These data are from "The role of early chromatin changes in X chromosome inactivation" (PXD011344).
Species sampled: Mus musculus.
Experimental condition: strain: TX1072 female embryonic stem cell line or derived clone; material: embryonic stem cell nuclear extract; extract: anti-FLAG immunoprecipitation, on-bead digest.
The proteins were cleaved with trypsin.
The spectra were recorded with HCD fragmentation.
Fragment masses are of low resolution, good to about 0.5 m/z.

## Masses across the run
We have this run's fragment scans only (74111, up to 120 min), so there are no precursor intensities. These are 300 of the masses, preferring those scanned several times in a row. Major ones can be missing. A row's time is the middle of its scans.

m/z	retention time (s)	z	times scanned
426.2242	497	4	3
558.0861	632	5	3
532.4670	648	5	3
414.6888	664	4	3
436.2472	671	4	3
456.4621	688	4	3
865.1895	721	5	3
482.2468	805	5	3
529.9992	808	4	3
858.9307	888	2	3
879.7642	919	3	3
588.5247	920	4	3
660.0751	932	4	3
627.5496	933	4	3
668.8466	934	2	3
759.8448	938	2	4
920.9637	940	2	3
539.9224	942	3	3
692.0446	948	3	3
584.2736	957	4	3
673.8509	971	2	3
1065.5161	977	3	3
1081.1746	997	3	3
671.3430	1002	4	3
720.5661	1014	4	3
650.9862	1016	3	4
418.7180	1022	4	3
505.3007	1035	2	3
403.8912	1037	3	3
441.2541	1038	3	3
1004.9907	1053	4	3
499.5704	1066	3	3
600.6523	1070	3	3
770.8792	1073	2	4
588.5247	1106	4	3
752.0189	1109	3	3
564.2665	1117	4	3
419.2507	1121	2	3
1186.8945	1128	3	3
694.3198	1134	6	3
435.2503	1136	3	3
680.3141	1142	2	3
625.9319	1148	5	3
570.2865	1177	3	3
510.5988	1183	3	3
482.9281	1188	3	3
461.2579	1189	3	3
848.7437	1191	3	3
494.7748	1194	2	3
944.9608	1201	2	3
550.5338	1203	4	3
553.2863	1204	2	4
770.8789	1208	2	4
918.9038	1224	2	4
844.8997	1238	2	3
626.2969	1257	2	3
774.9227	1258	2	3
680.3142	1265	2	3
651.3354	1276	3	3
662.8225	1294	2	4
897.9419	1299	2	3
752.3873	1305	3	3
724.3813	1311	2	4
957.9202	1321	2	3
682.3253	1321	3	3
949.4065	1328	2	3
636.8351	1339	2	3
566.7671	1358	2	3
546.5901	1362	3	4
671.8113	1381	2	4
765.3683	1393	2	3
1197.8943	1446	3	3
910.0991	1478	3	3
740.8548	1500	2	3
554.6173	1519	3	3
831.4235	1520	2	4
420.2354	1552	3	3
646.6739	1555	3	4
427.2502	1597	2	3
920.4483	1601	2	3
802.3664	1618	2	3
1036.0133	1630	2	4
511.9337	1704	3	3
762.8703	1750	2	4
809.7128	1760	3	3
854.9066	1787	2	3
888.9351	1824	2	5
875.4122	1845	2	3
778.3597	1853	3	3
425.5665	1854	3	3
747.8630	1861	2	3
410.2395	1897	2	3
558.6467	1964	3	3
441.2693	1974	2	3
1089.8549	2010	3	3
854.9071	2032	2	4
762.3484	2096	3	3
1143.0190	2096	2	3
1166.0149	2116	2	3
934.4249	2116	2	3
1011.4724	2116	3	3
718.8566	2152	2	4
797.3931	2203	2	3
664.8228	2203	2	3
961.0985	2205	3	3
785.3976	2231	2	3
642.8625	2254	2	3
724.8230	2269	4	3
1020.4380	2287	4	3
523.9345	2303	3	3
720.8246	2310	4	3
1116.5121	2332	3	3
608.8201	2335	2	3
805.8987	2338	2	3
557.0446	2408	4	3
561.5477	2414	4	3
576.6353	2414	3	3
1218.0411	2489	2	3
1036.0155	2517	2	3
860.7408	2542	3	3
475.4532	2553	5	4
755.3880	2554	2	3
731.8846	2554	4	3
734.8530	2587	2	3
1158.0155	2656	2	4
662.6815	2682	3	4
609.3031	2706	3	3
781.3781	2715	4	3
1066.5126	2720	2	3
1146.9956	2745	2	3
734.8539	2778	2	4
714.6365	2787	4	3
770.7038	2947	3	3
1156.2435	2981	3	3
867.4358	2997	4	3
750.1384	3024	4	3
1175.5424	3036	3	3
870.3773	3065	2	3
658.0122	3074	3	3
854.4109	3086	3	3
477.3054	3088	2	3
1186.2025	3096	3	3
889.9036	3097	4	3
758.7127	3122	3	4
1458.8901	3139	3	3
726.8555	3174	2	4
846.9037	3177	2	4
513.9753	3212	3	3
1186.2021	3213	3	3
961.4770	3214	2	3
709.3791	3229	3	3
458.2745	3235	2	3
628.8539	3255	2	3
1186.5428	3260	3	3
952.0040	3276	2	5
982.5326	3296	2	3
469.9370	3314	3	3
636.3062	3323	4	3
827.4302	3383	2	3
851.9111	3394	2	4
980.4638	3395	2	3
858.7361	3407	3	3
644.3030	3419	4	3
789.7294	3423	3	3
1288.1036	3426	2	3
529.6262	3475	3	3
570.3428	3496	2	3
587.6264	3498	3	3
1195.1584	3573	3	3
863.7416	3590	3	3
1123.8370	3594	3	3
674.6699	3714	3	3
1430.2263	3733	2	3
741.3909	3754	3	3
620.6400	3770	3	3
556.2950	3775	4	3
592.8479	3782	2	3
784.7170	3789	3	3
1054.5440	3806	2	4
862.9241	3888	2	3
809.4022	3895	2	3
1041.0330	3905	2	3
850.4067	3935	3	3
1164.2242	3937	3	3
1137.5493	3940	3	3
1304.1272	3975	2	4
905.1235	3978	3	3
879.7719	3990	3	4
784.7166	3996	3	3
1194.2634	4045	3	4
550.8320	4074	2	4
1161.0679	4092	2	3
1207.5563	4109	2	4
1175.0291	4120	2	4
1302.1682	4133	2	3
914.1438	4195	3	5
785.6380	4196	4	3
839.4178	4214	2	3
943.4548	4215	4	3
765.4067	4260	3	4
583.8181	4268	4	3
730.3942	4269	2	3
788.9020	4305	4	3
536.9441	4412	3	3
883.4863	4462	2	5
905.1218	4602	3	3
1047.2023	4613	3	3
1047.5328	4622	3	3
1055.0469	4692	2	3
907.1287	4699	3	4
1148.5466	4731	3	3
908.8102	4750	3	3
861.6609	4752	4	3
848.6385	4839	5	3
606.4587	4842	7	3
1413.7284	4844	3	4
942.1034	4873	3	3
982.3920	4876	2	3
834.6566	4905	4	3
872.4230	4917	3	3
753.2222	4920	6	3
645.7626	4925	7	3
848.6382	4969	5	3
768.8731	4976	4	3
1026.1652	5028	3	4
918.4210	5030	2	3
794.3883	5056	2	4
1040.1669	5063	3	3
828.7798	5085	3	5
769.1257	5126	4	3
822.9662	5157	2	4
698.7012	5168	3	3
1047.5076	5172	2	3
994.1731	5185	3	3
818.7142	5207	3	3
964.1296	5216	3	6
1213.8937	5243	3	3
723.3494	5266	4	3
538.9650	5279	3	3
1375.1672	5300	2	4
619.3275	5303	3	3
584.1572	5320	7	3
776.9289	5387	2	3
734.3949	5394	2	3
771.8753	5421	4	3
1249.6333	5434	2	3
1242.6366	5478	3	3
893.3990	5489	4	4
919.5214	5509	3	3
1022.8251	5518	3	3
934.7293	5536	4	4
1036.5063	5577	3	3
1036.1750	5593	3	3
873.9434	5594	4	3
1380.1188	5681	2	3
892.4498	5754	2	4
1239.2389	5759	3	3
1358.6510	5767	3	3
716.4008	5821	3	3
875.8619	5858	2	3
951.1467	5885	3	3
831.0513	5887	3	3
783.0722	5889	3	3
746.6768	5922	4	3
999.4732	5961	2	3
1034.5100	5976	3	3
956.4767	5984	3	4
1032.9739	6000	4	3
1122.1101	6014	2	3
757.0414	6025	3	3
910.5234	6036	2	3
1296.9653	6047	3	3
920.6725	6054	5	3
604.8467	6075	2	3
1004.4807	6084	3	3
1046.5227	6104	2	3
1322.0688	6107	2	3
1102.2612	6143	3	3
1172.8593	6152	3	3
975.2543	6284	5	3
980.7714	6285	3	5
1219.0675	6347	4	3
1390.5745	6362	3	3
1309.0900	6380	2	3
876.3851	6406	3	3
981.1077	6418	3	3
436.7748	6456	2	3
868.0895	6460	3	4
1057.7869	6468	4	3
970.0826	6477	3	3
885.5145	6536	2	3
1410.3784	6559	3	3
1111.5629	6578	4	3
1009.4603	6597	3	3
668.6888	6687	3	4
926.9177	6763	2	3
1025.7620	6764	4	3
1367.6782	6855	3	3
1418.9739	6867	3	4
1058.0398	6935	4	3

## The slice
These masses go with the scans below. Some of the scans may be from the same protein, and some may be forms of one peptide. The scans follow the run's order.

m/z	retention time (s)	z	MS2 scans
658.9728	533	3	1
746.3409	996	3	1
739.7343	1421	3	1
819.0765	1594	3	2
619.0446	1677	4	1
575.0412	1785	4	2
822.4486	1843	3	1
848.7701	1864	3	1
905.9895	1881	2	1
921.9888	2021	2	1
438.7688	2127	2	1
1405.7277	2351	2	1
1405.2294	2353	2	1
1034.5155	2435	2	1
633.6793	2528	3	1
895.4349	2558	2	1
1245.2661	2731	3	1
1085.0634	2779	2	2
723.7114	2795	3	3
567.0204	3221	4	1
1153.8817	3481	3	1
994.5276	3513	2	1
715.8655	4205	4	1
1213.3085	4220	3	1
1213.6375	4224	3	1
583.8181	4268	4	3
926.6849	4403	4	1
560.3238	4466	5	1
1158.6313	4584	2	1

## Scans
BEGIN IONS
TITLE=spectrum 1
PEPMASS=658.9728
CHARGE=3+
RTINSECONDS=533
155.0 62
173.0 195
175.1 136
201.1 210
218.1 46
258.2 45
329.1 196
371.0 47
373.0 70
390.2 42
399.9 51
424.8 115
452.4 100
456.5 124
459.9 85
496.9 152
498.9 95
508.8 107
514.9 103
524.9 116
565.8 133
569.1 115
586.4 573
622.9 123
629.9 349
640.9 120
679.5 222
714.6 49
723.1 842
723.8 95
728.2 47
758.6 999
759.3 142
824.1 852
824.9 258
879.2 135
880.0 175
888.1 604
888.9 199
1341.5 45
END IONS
Candidate sequences:
#1 AEQMASVQNAQRENAGDR - confident, 99%
From: Tight junction protein 2 (Tjp2, Q9Z0U1)
What each peak is:
a_2: 173.0
y_1: 175.1
b_2: 201.1
b_3: 329.1
y_9^2: 508.8
y_10^2: 565.8
y_16-18^3: 586.4
y_11^2: 629.9
y_12^2: 679.5
y_13^2: 723.1
y_14^2: 758.6
y_15^2: 824.1
y_16-18^2: 879.2
y_16^2: 888.1

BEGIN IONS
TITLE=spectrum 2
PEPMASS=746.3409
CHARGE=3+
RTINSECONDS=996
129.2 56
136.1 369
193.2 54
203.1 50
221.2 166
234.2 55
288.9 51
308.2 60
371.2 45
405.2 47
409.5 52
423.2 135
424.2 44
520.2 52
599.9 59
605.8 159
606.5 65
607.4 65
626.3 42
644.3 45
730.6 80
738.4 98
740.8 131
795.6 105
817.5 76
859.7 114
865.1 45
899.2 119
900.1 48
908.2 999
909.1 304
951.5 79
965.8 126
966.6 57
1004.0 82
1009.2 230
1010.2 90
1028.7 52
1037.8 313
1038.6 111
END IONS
Candidate sequences:
#1 YGSDPEEEEYRQQLAAHSK - confident, 99%
From: Tight junction protein 2 (Tjp2, Q9Z0U1)
What each peak is:
y_1-18: 129.2
immonium Y: 136.1
a_2: 193.2
b_2-18: 203.1
b_2: 221.2
y_2: 234.2
b_3: 308.2
y_3: 371.2
b_4-18: 405.2
b_4: 423.2
b_5: 520.2
y_15^3: 605.8
y_6: 626.3
y_16^3: 644.3
y_12^2: 730.6
prec-18^3: 740.8
y_14^2: 859.7
y_15^2: 908.2
y_16^2: 965.8
y_17^2: 1009.2
y_18-18^2: 1028.7
y_18^2: 1037.8

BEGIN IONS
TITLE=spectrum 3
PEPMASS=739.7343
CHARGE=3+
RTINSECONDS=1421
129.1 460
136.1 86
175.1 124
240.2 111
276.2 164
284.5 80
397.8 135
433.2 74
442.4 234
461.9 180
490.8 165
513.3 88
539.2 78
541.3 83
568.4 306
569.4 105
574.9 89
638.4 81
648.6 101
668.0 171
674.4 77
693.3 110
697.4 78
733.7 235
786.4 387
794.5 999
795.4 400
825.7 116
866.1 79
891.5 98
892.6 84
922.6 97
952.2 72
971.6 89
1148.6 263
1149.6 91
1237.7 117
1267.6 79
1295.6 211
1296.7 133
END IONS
Candidate sequences:
#1 DQLRDASPPPAFKPEPPKAR - confident, 99%
From: Tight junction protein 2 (Tjp2, Q9Z0U1)
What each peak is:
y_1: 175.1
y_5^2: 284.5
y_7^2: 397.8
b_8-18^2: 433.2
b_8^2: 442.4
y_8^2: 461.9
b_9^2: 490.8
b_4: 513.3
b_10^2: 539.2
y_5: 568.4
y_5+i: 569.4
b_11^2: 574.9
b_12^2: 648.6
y_12^2: 668.0
y_6: 697.4
prec-18^3: 733.7
b_7: 786.4
y_7: 794.5
b_15^2: 825.7
y_8: 922.6
b_11: 1148.6
b_11+i: 1149.6
y_11: 1237.7
a_12: 1267.6
b_12: 1295.6
b_12+i: 1296.7

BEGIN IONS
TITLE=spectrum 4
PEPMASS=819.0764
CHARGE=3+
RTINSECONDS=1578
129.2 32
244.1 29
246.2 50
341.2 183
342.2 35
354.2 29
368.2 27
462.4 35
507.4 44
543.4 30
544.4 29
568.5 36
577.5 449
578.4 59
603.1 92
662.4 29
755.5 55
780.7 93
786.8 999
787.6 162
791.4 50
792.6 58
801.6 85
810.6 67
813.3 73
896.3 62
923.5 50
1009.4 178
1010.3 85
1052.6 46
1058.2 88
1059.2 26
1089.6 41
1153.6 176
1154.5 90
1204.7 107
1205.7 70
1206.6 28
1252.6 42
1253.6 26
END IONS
Candidate sequences:
#1 AASRDQLRDAS(ph)PPPAFKPEPPK - possible, 55%
From: Tight junction protein 2 (Tjp2, Q9Z0U1), if the peptide is right
What each peak is:
y_1-18: 129.2
y_2: 244.1
y_3: 341.2
b_4-18: 368.2
b_9^2: 507.4
b_11-98^2: 577.5
y_11^2: 603.1
prec-98^3: 786.8
prec-18^3: 813.3
b_17-98^2: 896.3
b_19-98^2: 1009.4
b_19^2: 1058.2
y_10-18: 1089.6
b_11-98: 1153.6
b_11-98+i: 1154.5
y_11: 1204.7
y_11+i: 1205.7

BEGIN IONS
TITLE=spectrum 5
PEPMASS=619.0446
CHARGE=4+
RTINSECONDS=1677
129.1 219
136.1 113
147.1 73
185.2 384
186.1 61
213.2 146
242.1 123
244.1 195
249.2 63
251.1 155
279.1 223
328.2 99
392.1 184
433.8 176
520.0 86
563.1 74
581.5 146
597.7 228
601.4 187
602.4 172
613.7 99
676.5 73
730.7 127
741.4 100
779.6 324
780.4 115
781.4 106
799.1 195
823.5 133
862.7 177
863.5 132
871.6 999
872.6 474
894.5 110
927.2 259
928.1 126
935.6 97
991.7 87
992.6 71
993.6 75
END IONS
Candidate sequences:
#1 VLDYIQPSPQEREHSGMNMNK - confident, 99%
From: RNA binding motif protein 6 (Rbm6, S4R1W5)
What each peak is:
y_1-18: 129.1
immonium Y: 136.1
y_1: 147.1
a_2: 185.2
b_2: 213.2
y_2-17: 244.1
b_3: 328.2
y_3: 392.1
y_13^3: 520.0
y_15^3: 581.5
y_12^2: 730.7
y_13^2: 779.6
y_15^2: 871.6
y_16^2: 935.6

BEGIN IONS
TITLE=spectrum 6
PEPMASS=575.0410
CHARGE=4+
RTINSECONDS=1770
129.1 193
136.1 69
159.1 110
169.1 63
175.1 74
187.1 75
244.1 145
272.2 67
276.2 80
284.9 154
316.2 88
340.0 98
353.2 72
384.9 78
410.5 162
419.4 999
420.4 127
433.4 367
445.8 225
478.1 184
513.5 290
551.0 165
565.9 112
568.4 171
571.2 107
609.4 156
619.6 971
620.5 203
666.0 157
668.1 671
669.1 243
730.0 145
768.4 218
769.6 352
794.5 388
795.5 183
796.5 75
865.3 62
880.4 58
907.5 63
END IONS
Relative to scan 3, the neutral mass is about 79.95 Da heavier. Recurring here: that scan's b_4, y_1, y_5, y_5^2, y_7 and y_12^2.
Candidate sequences:
#1 DQLRDAS(ph)PPPAFKPEPPKAR - likely, 80%
From: Tight junction protein 2 (Tjp2, Q9Z0U1), if the peptide is right
What each peak is:
y_1: 175.1
b_2: 244.1
y_5^2: 284.9
b_7-98^2: 384.9
b_8-98^2: 433.4
y_12^3: 445.8
y_13^3: 478.1
b_4: 513.5
prec-98^4: 551.0
b_11-98^2: 565.9
y_5: 568.4
y_11^2: 619.6
y_12^2: 668.1
b_7-98: 768.4
y_7: 794.5
y_7+i: 795.5

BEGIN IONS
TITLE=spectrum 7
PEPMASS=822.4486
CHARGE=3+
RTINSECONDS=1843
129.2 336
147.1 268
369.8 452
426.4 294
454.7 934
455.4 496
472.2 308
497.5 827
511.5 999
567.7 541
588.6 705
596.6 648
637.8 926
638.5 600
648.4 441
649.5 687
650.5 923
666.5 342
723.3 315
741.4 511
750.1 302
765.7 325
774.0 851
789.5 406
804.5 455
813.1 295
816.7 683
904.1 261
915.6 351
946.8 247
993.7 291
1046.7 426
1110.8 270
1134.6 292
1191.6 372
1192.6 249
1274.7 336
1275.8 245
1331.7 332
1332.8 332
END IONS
Candidate sequences:
#1 RAEDEHLGILGPPIHANVGDKVK - confident, 99%
From: Ceruloplasmin (Cp, Q61147)
What each peak is:
a_1 or y_1-18: 129.2
y_1: 147.1
b_6^2: 369.8
b_7^2: 426.4
b_8^2: 454.7
b_4: 472.2
b_9^2: 511.5
b_10^2: 567.7
b_11^2: 596.6
y_12^2: 637.8
y_13^2: 666.5
y_14^2: 723.3
b_14^2: 750.1
b_22^3: 774.0
prec-18^3: 816.7
a_9: 993.7
b_20^2: 1046.7
b_21^2 or y_21-18^2: 1110.8
b_10: 1134.6
b_11: 1191.6
b_11+i: 1192.6
y_12: 1274.7
y_12+i: 1275.8
y_13: 1331.7
y_13+i: 1332.8

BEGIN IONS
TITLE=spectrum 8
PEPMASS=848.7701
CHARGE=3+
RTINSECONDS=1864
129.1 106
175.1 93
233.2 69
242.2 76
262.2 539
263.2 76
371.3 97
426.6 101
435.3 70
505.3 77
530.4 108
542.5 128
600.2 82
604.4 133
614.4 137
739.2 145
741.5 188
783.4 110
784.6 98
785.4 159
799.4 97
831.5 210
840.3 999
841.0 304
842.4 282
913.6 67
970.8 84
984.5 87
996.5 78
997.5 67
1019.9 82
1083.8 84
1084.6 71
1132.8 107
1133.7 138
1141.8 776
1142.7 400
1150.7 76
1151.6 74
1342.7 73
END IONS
Candidate sequences:
#1 LFNTSRIPGEETDTIQHVKDSR isolated at M+1 - probable, 90%
From: Carnitine O-palmitoyltransferase 1, liver isoform (Cpt1a, P97742)
What each peak is:
y_1: 175.1
a_2: 233.2
y_2: 262.2
y_6^2: 371.3
y_7^2: 435.3
y_4: 505.3
y_9^2: 542.5
y_10^2: 600.2
y_5: 604.4
y_6: 741.5
prec-18^3: 842.4
b_17^2: 970.8
b_18^2: 1019.9
y_9: 1083.8
y_9+i: 1084.6
b_20-18^2: 1132.8
b_20^2: 1141.8

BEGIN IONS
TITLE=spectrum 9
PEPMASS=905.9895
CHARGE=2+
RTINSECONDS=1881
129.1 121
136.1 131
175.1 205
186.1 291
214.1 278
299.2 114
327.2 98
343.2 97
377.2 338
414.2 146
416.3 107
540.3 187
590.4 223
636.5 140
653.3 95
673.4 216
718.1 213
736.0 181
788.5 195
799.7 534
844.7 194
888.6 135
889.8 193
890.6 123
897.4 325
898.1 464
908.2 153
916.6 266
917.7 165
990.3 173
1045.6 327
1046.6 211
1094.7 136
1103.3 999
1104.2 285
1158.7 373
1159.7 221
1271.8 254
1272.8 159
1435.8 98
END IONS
Candidate sequences:
#1 NVYYLLEKDKEIQR - confident, 99%
From: Centrosomal protein of 55 kDa (Cep55, Q8BT07)
What each peak is:
immonium Y: 136.1
y_1: 175.1
a_2: 186.1
b_2: 214.1
b_3: 377.2
y_3: 416.3
b_4: 540.3
y_10^2: 636.5
b_5: 653.3
y_5: 673.4
y_11^2: 718.1
y_6: 788.5
y_12^2: 799.7
prec-18^2: 897.4
y_7: 916.6
y_7+i: 917.7
y_8: 1045.6
y_8+i: 1046.6
y_9: 1158.7
y_9+i: 1159.7
y_10: 1271.8
y_10+i: 1272.8

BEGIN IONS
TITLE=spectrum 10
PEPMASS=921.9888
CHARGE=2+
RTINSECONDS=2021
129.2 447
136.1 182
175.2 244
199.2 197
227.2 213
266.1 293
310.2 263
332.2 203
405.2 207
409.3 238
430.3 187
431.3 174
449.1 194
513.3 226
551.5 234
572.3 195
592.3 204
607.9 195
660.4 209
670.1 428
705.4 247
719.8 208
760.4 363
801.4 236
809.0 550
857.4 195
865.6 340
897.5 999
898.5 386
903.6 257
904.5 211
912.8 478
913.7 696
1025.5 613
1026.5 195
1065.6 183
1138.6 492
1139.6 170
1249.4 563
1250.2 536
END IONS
Candidate sequences:
#1 ILYDSLLKHQEEQAR - confident, 99%
From: Centrosomal protein of 55 kDa (Cep55, Q8BT07)
What each peak is:
immonium Y: 136.1
y_1: 175.2
a_2: 199.2
b_2: 227.2
y_7^2: 449.1
y_8^2: 513.3
b_5: 592.3
y_11^2: 670.1
b_6: 705.4
y_6: 760.4
y_13^2: 809.0
y_14^2: 865.6
y_7: 897.5
y_7+i: 898.5
prec-18^2: 912.8
y_8: 1025.5
y_8+i: 1026.5
b_9-18: 1065.6
y_9: 1138.6
y_9+i: 1139.6

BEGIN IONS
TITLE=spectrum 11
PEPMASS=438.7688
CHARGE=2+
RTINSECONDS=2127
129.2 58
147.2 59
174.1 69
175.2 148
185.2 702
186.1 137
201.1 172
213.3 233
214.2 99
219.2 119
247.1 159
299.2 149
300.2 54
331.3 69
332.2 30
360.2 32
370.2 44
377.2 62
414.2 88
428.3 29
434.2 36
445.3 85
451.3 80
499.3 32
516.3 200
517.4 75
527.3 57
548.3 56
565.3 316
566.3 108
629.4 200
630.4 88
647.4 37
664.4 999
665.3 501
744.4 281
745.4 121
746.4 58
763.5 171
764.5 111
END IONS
Candidate sequences:
#1 LVFRDVK - probable, 90%
#2 LVVNYLR - unlikely, 5%
More than one peptide fits the precursor and some of the fragments.
From: Guanine nucleotide-binding protein subunit alpha-13 (Gna13, P27601)
What each peak is (top candidate):
y_1-18: 129.2
y_1: 147.2
a_2: 185.2
b_2: 213.3
b_3: 360.2
b_4: 516.3
y_5-17: 647.4
y_5: 664.4
y_5+i: 665.3
y_6: 763.5

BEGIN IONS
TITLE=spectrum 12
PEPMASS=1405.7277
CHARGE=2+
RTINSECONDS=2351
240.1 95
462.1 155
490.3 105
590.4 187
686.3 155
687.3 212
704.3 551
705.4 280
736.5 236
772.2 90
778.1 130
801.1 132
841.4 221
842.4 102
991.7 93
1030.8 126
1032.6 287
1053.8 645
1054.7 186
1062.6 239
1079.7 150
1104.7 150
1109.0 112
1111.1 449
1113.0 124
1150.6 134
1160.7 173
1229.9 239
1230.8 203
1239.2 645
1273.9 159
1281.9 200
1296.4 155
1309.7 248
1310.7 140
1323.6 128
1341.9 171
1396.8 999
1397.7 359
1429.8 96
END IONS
Candidate sequences:
#1 FADQKNPPNQSSNERPPSLLVIETK isolated at M+1 - probable, 85%
From: U2 snRNP-associated SURP motif-containing protein (U2surp, Q6NV83)
What each peak is:
b_4: 462.1
y_4: 490.3
b_5: 590.4
b_6-18: 686.3
b_6-17: 687.3
b_6: 704.3
b_6+i: 705.4
b_7: 801.1
y_19^2: 1053.8
y_10-17: 1079.7
b_21^2: 1160.7
b_23^2: 1281.9
y_23^2 or b_12-18: 1296.4

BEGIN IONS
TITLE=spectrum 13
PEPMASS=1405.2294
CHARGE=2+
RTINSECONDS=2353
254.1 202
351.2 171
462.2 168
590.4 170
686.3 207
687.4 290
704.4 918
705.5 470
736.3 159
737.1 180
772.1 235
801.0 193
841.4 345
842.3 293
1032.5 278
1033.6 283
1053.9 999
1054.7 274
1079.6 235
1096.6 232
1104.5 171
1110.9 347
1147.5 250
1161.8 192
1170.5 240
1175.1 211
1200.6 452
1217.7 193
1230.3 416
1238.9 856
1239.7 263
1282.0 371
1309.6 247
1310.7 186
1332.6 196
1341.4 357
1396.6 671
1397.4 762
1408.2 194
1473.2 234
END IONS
Candidate sequences:
#1 FADQKNPPNQSSNERPPSLLVIETK - probable, 90%
From: U2 snRNP-associated SURP motif-containing protein (U2surp, Q6NV83)
What each peak is:
b_4: 462.2
b_5: 590.4
b_6-18: 686.3
b_6-17: 687.4
b_6: 704.4
b_6+i: 705.5
y_19^2: 1053.9
y_10-17: 1079.6
y_10: 1096.6
y_20^2 or b_20^2: 1110.9
y_22^2: 1238.9
b_23^2: 1282.0
prec-18^2: 1396.6

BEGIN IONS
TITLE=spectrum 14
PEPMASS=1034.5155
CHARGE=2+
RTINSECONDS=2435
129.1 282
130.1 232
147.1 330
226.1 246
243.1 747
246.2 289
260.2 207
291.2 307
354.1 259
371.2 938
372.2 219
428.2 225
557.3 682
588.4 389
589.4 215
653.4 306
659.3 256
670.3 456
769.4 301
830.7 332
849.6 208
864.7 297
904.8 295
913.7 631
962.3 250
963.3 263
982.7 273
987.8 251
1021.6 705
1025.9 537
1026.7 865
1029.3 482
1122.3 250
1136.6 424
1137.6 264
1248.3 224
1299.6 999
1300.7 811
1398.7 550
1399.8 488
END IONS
Candidate sequences:
#1 NQQWLVYDQQREAYVK - confident, 99%
From: Centrosomal protein of 55 kDa (Cep55, Q8BT07)
What each peak is:
y_1-18: 129.1
y_1: 147.1
b_2-17: 226.1
b_2: 243.1
y_2: 246.2
b_3-17: 354.1
b_3: 371.2
b_3+i: 372.2
b_4: 557.3
b_5-17: 653.4
b_5: 670.3
b_6: 769.4
b_13^2: 830.7
y_13^2: 849.6
y_14-18^2: 904.8
y_14^2: 913.7
y_8: 1021.6
prec-18^2: 1025.9
y_9: 1136.6
y_9+i: 1137.6
y_10: 1299.6
y_10+i: 1300.7
y_11: 1398.7
y_11+i: 1399.8

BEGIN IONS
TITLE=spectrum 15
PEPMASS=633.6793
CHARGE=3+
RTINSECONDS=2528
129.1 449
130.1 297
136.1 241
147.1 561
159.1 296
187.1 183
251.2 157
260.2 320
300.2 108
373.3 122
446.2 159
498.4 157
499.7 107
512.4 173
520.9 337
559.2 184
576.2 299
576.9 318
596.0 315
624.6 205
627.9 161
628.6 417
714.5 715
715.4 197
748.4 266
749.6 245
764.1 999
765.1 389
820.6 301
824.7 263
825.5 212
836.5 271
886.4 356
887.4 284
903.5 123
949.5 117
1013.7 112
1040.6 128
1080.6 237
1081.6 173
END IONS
Candidate sequences:
#1 LDRQNMQHQLYVILK - confident, 99%
From: Centrosomal protein of 55 kDa (Cep55, Q8BT07)
What each peak is:
y_1-18: 129.1
immonium Y: 136.1
y_1: 147.1
y_3^2: 187.1
y_2: 260.2
y_3: 373.3
b_8^2: 512.4
b_9^2: 576.2
y_14^3: 596.0
prec-18^3: 627.9
b_11^2: 714.5
y_6: 748.4
b_12^2: 764.1
b_13^2: 820.6
y_13^2: 836.5
b_7: 886.4
y_8: 1013.7

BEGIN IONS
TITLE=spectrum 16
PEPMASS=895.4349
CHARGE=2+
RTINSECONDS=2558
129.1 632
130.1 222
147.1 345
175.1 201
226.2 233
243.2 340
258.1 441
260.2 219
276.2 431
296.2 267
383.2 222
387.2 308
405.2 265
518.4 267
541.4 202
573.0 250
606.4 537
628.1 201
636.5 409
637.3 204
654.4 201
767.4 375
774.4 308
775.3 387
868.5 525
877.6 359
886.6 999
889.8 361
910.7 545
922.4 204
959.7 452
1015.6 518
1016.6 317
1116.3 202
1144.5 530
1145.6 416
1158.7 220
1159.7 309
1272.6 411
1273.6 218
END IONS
Candidate sequences:
#1 SRYSSSSLFEQLEEK - confident, 99%
From: Centrosomal protein of 55 kDa (Cep55, Q8BT07)
What each peak is:
y_1-18: 129.1
y_1: 147.1
b_2-18: 226.2
y_2: 276.2
y_3-18: 387.2
y_3: 405.2
y_4: 518.4
b_10^2: 573.0
y_6: 775.3
b_8: 868.5
prec-18^2: 886.6
y_7: 922.4
b_9: 1015.6
b_9+i: 1016.6
b_10: 1144.5
b_10+i: 1145.6
b_11: 1272.6
b_11+i: 1273.6

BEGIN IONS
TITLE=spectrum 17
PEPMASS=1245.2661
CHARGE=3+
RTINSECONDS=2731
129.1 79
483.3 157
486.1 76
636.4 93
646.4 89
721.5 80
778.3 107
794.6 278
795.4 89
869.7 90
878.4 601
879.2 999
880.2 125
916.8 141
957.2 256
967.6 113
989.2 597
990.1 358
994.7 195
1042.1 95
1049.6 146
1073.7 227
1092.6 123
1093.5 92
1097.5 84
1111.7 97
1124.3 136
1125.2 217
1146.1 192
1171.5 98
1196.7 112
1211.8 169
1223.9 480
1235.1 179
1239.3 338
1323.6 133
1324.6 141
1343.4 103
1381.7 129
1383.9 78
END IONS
Candidate sequences:
#1 VTFHNKGQHPLSIQPM(ox)GVSFTAEN(deam)EGTYYGPPGR - possible, 45%
#2 VTFHNKGQHPLSIQPM(ox)GVSFTAENEGTYYGPPGR isolated at M+1 - unlikely, 25%
Either deamidation, or the instrument picked a heavier isotope.
From: Ceruloplasmin (Cp, Q61147), if the peptide is right
What each peak is (top candidate):
y_5: 483.3
y_6: 646.4
b_13-18^2: 721.5
b_14^2: 794.6
b_16^2: 916.8
y_9: 967.6
b_18^2: 994.7
b_9: 1049.6
b_20^2: 1111.7
y_11: 1211.8
prec-18^3: 1239.3
y_12-17: 1323.6
y_25^2: 1343.4

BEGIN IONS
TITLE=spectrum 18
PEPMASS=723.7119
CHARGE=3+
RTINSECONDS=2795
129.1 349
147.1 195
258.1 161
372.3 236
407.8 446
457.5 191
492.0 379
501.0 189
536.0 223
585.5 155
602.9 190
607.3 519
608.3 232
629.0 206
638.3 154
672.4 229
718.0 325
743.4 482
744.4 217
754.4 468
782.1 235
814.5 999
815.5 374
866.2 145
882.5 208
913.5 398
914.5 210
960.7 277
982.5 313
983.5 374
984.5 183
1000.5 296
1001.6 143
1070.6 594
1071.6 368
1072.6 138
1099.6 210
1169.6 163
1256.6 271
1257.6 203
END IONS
Candidate sequences:
#1 SREDLAAAVSVSTKFPAYEK - confident, 99%
From: Tight junction protein 2 (Tjp2, Q9Z0U1)
What each peak is:
y_1-18: 129.1
y_1: 147.1
y_2-18: 258.1
b_7^2: 372.3
b_8^2: 407.8
b_9^2: 457.5
b_10-18^2: 492.0
b_10^2: 501.0
y_9^2: 536.0
y_10^2: 585.5
y_5: 607.3
y_5+i: 608.3
y_11^2: 629.0
b_6: 672.4
prec-18^3: 718.0
b_7: 743.4
b_7+i: 744.4
y_6: 754.4
b_15^2: 782.1
b_8: 814.5
b_8+i: 815.5
b_17^2: 866.2
y_7: 882.5
b_9: 913.5
b_9+i: 914.5
b_10-18: 982.5
y_8: 983.5
y_8+i: 984.5
b_10: 1000.5
b_10+i: 1001.6
y_9: 1070.6
y_9+i: 1071.6
b_11: 1099.6
y_10: 1169.6
y_11: 1256.6
y_11+i: 1257.6

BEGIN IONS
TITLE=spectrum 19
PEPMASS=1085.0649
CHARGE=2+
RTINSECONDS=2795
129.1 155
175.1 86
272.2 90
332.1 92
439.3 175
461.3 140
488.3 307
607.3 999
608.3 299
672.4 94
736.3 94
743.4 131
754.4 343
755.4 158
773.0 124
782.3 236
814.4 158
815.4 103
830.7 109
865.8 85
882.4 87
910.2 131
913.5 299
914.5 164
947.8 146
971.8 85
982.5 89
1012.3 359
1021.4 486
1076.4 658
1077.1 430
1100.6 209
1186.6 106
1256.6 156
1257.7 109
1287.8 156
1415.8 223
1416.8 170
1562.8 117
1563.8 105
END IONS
The same neutral mass as scan 18, in a different charge state and at about the same time. Recurring here: that scan's b_6, b_7, b_8, b_9, y_5, y_6, y_7 and y_11.
Candidate sequences:
#1 SREDLAAAVSVSTKFPAYEK - confident, 99%
From: Tight junction protein 2 (Tjp2, Q9Z0U1)
What each peak is:
y_1-18: 129.1
y_3: 439.3
b_4: 488.3
y_5: 607.3
y_5+i: 608.3
b_6: 672.4
y_6-18: 736.3
b_7: 743.4
y_6: 754.4
y_6+i: 755.4
b_8: 814.4
b_8+i: 815.4
b_16^2: 830.7
y_7: 882.4
b_9: 913.5
b_9+i: 914.5
b_18^2: 947.8
b_10-18: 982.5
b_19^2: 1012.3
prec-18^2: 1076.4
b_12: 1186.6
y_11: 1256.6
y_11+i: 1257.7
b_13: 1287.8
b_14: 1415.8
b_14+i: 1416.8
b_15: 1562.8
b_15+i: 1563.8

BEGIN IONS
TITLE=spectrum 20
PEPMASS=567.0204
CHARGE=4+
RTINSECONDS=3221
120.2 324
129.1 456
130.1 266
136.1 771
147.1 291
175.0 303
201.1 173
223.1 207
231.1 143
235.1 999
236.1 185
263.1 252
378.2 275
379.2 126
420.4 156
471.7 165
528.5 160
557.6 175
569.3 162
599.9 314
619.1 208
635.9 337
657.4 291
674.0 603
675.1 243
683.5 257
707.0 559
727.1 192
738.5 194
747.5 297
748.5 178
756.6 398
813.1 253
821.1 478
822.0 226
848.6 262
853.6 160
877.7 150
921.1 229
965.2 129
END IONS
Candidate sequences:
#1 YSSSSLFEQLEEKTKECEK - probable, 90%
From: Centrosomal protein of 55 kDa (Cep55, Q8BT07)
What each peak is:
immonium F: 120.2
y_1-18: 129.1
immonium Y: 136.1
y_1: 147.1
a_2: 223.1
y_10^2: 619.1
b_18^3: 707.0
y_12-18^2: 738.5
y_12^2: 747.5
y_13^2: 821.1
y_14^2: 877.7
y_15^2: 921.1

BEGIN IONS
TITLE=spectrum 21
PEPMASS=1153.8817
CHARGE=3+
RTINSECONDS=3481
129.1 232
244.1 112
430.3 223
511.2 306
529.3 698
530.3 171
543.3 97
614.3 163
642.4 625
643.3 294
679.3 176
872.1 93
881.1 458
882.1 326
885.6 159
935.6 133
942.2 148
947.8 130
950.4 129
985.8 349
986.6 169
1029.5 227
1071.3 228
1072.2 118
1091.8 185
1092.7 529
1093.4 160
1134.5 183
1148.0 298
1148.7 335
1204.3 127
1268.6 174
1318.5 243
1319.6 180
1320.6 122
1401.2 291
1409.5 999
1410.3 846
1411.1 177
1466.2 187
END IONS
Candidate sequences:
#1 ADDKVLPGQQYVYVLHANEPSPGEGDSNCVTR isolated at M+1 - possible, 55%
#2 ADDKVLPGQQ(deam)YVYVLHANEPSPGEGDSNCVTR - unlikely, 15%
#3 ADDKVLPGQQYVYVLHAN(deam)EPSPGEGDSNCVTR - unlikely, 10%
#4 ADDKVLPGQ(deam)QYVYVLHANEPSPGEGDSNCVTR - unlikely, 5%
From: Ceruloplasmin (Cp, Q61147)
What each peak is (top candidate):
b_4: 430.3
b_5-18: 511.2
b_5: 529.3
b_5+i: 530.3
a_6: 614.3
b_6: 642.4
b_6+i: 643.3
y_6: 679.3
y_17^2: 885.6
y_18^2: 942.2
b_19^2: 1071.3
y_30^3: 1091.8
y_11: 1134.5
y_22^2: 1204.3
y_13: 1318.5
y_13+i: 1319.6
y_26^2: 1409.5
y_27^2: 1466.2

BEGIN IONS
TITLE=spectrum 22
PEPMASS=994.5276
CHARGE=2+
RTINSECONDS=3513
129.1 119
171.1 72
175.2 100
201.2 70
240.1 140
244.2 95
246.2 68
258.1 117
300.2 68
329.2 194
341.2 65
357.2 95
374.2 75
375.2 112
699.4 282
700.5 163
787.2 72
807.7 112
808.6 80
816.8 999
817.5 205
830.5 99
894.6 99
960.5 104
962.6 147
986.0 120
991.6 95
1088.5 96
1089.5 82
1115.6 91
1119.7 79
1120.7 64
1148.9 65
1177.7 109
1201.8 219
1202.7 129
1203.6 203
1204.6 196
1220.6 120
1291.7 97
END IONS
Candidate sequences:
#1 LSGVPENATKEEILNAFR - probable, 90%
From: RNA binding motif protein 6 (Rbm6, S4R1W5)
What each peak is:
y_1: 175.2
b_2: 201.2
b_3-18: 240.1
b_3: 258.1
a_4: 329.2
b_4: 357.2
y_3-18: 375.2
y_14^2: 816.8
y_16^2: 894.6
y_8: 991.6
y_9: 1119.7
y_9+i: 1120.7
y_10-17: 1203.6
y_10: 1220.6
y_11: 1291.7

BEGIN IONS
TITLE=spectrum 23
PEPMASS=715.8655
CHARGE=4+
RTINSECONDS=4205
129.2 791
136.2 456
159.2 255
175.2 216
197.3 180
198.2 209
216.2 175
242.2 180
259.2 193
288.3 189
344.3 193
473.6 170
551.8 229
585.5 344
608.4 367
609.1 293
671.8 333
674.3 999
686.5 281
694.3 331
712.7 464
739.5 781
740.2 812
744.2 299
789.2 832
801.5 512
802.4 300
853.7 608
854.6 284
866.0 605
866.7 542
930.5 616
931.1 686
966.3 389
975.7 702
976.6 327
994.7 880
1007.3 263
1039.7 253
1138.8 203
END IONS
Candidate sequences:
#1 KLPVFPTQDEEVMMLTERVNEAQR - confident, 99%
From: Probable ATP-dependent RNA helicase DDX47 (Ddx47, Q9CWX9)
What each peak is:
y_1: 175.2
b_2: 242.2
y_9^2: 551.8
b_5: 585.5
y_10^2: 608.4
y_12^2: 739.5
y_13^2: 789.2
y_14^2 or b_22^3: 853.7
b_16^2: 930.5
y_16^2: 975.7
b_17^2: 994.7
y_17^2: 1039.7
y_19^2: 1138.8

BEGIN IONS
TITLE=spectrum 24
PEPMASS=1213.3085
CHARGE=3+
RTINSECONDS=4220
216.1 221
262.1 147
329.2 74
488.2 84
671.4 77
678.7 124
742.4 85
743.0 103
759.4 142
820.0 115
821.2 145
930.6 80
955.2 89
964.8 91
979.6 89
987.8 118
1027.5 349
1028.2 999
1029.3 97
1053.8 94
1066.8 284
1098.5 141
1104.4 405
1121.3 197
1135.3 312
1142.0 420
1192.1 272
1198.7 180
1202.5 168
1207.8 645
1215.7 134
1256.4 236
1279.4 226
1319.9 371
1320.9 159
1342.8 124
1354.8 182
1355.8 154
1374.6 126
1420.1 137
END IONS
Candidate sequences:
#1 SQITQLESLKQLHGFTITEQPFPLQREPESR - probable, 90%
From: Centrosomal protein of 55 kDa (Cep55, Q8BT07)
What each peak is:
b_2: 216.1
y_2: 262.1
b_3: 329.2
y_4: 488.2
b_6: 671.4
y_11^2: 678.7
y_12^2: 742.4
y_16^2: 964.8
y_26^3: 1027.5
y_18^2: 1066.8
y_28^3: 1104.4
y_19^2: 1135.3
b_20^2 or y_29^3: 1142.0
y_20^2: 1192.1
b_11: 1256.4
y_22^2: 1319.9
y_24^2: 1420.1

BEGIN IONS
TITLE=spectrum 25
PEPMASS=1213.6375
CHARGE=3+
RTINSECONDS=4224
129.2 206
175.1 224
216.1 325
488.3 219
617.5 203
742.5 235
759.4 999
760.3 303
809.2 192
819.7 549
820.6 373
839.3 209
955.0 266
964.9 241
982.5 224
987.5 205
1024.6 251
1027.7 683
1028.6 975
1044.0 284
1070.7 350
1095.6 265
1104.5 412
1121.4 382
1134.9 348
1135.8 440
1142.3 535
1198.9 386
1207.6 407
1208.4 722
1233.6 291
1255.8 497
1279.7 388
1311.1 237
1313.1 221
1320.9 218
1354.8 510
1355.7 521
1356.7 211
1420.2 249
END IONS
Candidate sequences:
#1 SQITQLESLKQLHGFTITEQPFPLQREPESR isolated at M+1 - likely, 80%
From: Centrosomal protein of 55 kDa (Cep55, Q8BT07), if the peptide is right
What each peak is:
y_1: 175.1
b_2: 216.1
y_4: 488.3
y_5: 617.5
y_12^2: 742.5
y_16^2: 964.9
b_9-18: 982.5
y_26^3: 1027.7
y_19^2: 1134.9
b_20^2: 1142.3
prec-18^3: 1207.6
y_21^2: 1255.8
y_22-18^2 or y_22-17^2: 1311.1
b_23^2: 1313.1
y_11: 1355.7
y_11+i: 1356.7
y_24^2: 1420.2

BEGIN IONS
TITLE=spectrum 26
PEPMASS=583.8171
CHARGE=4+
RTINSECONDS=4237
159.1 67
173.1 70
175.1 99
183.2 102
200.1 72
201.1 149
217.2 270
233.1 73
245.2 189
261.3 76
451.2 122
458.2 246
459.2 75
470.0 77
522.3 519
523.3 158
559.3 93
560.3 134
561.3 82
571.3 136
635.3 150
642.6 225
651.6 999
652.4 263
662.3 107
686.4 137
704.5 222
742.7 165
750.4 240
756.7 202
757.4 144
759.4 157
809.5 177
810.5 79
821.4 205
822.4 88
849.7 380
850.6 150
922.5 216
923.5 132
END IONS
Candidate sequences:
#1 EAGFKRPVVLFGPIADIAM(ox)ER - probable, 90%
From: Tight junction protein 2 (Tjp2, Q9Z0U1)
What each peak is:
a_2: 173.1
y_1: 175.1
b_2-18: 183.2
b_2: 201.1
y_3: 451.2
y_4: 522.3
y_4+i: 523.3
y_5: 635.3
b_12-18^2: 642.6
b_12^2: 651.6
y_6: 750.4
b_14^2: 756.7
y_7: 821.4
b_16^2: 849.7

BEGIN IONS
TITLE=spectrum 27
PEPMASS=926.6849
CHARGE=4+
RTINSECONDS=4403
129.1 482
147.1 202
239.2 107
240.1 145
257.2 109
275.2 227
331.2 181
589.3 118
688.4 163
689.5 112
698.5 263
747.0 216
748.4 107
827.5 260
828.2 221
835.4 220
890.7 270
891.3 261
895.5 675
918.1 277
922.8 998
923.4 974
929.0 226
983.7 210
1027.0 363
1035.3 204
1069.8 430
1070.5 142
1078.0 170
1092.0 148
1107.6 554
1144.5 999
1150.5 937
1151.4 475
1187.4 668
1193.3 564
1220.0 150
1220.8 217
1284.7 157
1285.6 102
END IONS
Candidate sequences:
#1 N(deam)GSFWRPPPLNPYLHGMSEEQETEAFVEEPSK - unlikely, 20%
#2 NGSFWRPPPLN(deam)PYLHGMSEEQETEAFVEEPSK - unlikely, 15%
The peaks do not settle the modification site.
From: U2 snRNP-associated SURP motif-containing protein (U2surp, Q6NV83), if the peptide is right
What each peak is (top candidate):
y_1-18: 129.1
y_1: 147.1
y_3: 331.2
y_5: 589.3
y_6: 688.4
b_7-18: 828.2
y_7: 835.4
b_23^3: 890.7
b_16^2: 918.1
b_17^2: 983.7
b_18^2: 1027.0
y_9: 1035.3
b_19^2: 1092.0
b_21^2: 1220.0
b_22^2: 1284.7

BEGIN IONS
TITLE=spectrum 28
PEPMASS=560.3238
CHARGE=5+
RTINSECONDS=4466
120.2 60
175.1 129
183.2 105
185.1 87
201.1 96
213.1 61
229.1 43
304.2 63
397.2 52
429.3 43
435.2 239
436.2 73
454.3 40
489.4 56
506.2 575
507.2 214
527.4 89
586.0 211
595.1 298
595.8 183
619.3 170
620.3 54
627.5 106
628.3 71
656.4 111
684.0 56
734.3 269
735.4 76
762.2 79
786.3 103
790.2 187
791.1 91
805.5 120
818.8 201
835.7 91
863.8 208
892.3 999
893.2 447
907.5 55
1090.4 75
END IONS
Candidate sequences:
#1 VLLREAGFKRPVVLFGPIADIAMER - confident, 99%
From: Tight junction protein 2 (Tjp2, Q9Z0U1)
What each peak is:
immonium F: 120.2
y_1: 175.1
a_2: 185.1
b_2: 213.1
y_2: 304.2
y_3: 435.2
y_3+i: 436.2
a_4: 454.3
y_4: 506.2
y_4+i: 507.2
b_10^2: 586.0
b_16^3: 595.1
y_5: 619.3
y_5+i: 620.3
b_17^3: 627.5
b_12^2: 684.0
y_6: 734.3
y_6+i: 735.4
b_14^2: 790.2
y_7: 805.5
b_15^2: 863.8
b_16^2 or y_16^2: 892.3
b_20^2: 1090.4

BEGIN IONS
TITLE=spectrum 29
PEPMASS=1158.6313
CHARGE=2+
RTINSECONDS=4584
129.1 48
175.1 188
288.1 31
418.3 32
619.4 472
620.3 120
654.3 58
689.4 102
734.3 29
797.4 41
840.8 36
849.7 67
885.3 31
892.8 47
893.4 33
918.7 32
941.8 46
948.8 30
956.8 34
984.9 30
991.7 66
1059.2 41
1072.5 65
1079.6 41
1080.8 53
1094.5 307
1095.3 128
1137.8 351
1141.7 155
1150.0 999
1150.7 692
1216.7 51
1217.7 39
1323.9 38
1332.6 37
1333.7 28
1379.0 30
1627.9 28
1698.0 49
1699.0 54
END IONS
Compared with scan 26, this peptide measures about 15.99 Da lighter. Recurring here: scan 26's y_1. Moved by the same mass: scan 26's y_5 to 619.4, y_6 to 734.3.
Candidate sequences:
#1 EAGFKRPVVLFGPIADIAMER - confident, 99%
From: Tight junction protein 2 (Tjp2, Q9Z0U1)
What each peak is:
y_1: 175.1
y_3-17: 418.3
y_5: 619.4
y_5+i: 620.3
b_6: 689.4
y_6: 734.3
y_16^2: 892.8
y_10: 1072.5
b_10-18: 1079.6
b_10-17: 1080.8
y_20^2: 1094.5
prec-18^2: 1150.0
a_11: 1216.7
y_12: 1332.6
y_12+i: 1333.7
y_15: 1627.9
b_16: 1698.0
b_16+i: 1699.0

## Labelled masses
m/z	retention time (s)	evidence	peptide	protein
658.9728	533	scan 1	AEQMASVQNAQRENAGDR	Tjp2
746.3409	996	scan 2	YGSDPEEEEYRQQLAAHSK	Tjp2
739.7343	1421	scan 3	DQLRDASPPPAFKPEPPKAR	Tjp2
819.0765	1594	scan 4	AASRDQLRDAS(ph)PPPAFKPEPPK (uncertain)	Tjp2, if the peptide is right
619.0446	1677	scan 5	VLDYIQPSPQEREHSGMNMNK	Rbm6
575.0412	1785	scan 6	DQLRDAS(ph)PPPAFKPEPPKAR (uncertain)	Tjp2, if the peptide is right
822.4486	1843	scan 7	RAEDEHLGILGPPIHANVGDKVK	Cp
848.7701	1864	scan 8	LFNTSRIPGEETDTIQHVKDSR isolated at M+1	Cpt1a
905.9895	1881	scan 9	NVYYLLEKDKEIQR	Cep55
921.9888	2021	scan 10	ILYDSLLKHQEEQAR	Cep55
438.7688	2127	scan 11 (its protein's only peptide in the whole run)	LVFRDVK	Gna13 (rests on one peptide)
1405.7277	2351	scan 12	FADQKNPPNQSSNERPPSLLVIETK isolated at M+1	U2surp
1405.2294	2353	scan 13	FADQKNPPNQSSNERPPSLLVIETK	U2surp
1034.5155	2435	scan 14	NQQWLVYDQQREAYVK	Cep55
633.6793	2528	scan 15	LDRQNMQHQLYVILK	Cep55
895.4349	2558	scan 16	SRYSSSSLFEQLEEK	Cep55
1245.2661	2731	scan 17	VTFHNKGQHPLSIQPM(ox)GVSFTAEN(deam)EGTYYGPPGR (only a guess)	Cp, if the peptide is right
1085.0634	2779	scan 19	SREDLAAAVSVSTKFPAYEK	Tjp2
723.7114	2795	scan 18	SREDLAAAVSVSTKFPAYEK	Tjp2
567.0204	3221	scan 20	YSSSSLFEQLEEKTKECEK	Cep55
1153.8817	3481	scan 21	ADDKVLPGQQYVYVLHANEPSPGEGDSNCVTR isolated at M+1 (modification uncertain)	Cp
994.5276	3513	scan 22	LSGVPENATKEEILNAFR	Rbm6
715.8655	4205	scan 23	KLPVFPTQDEEVMMLTERVNEAQR	Ddx47
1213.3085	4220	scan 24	SQITQLESLKQLHGFTITEQPFPLQREPESR	Cep55
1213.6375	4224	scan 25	SQITQLESLKQLHGFTITEQPFPLQREPESR isolated at M+1 (uncertain)	Cep55, if the peptide is right
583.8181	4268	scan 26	EAGFKRPVVLFGPIADIAM(ox)ER	Tjp2
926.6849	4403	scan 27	N(deam)GSFWRPPPLNPYLHGMSEEQETEAFVEEPSK (only a guess)	U2surp, if the peptide is right
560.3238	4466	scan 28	VLLREAGFKRPVVLFGPIADIAMER	Tjp2
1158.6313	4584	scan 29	EAGFKRPVVLFGPIADIAMER	Tjp2

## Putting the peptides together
- Scans 1, 2, 3, 18, 19, 26, 28 and 29: 6 peptides of Tight junction protein 2 (Tjp2, Q9Z0U1). These scans cover residues 645-662, 684-728, 962-981 and 1134-1152 of its 1167 residues. Scans 4 and 6 may belong here too.
- Scans 5 and 22: 2 peptides of RNA binding motif protein 6 (Rbm6, S4R1W5). These scans cover residues 292-312 and 460-477 of its 1118 residues.
- Scans 7 and 21: 2 peptides of Ceruloplasmin (Cp, Q61147). These scans cover residues 145-176 and 794-816 of its 1061 residues. Scan 17 may belong here too.
- Scans 9, 10, 14, 15, 16, 20 and 24: 7 peptides of Centrosomal protein of 55 kDa (Cep55, Q8BT07). These scans cover residues 73-86, 93-113, 181-196, 333-347, 367-381 and 388-418 of its 462 residues. Scan 25 may belong here too.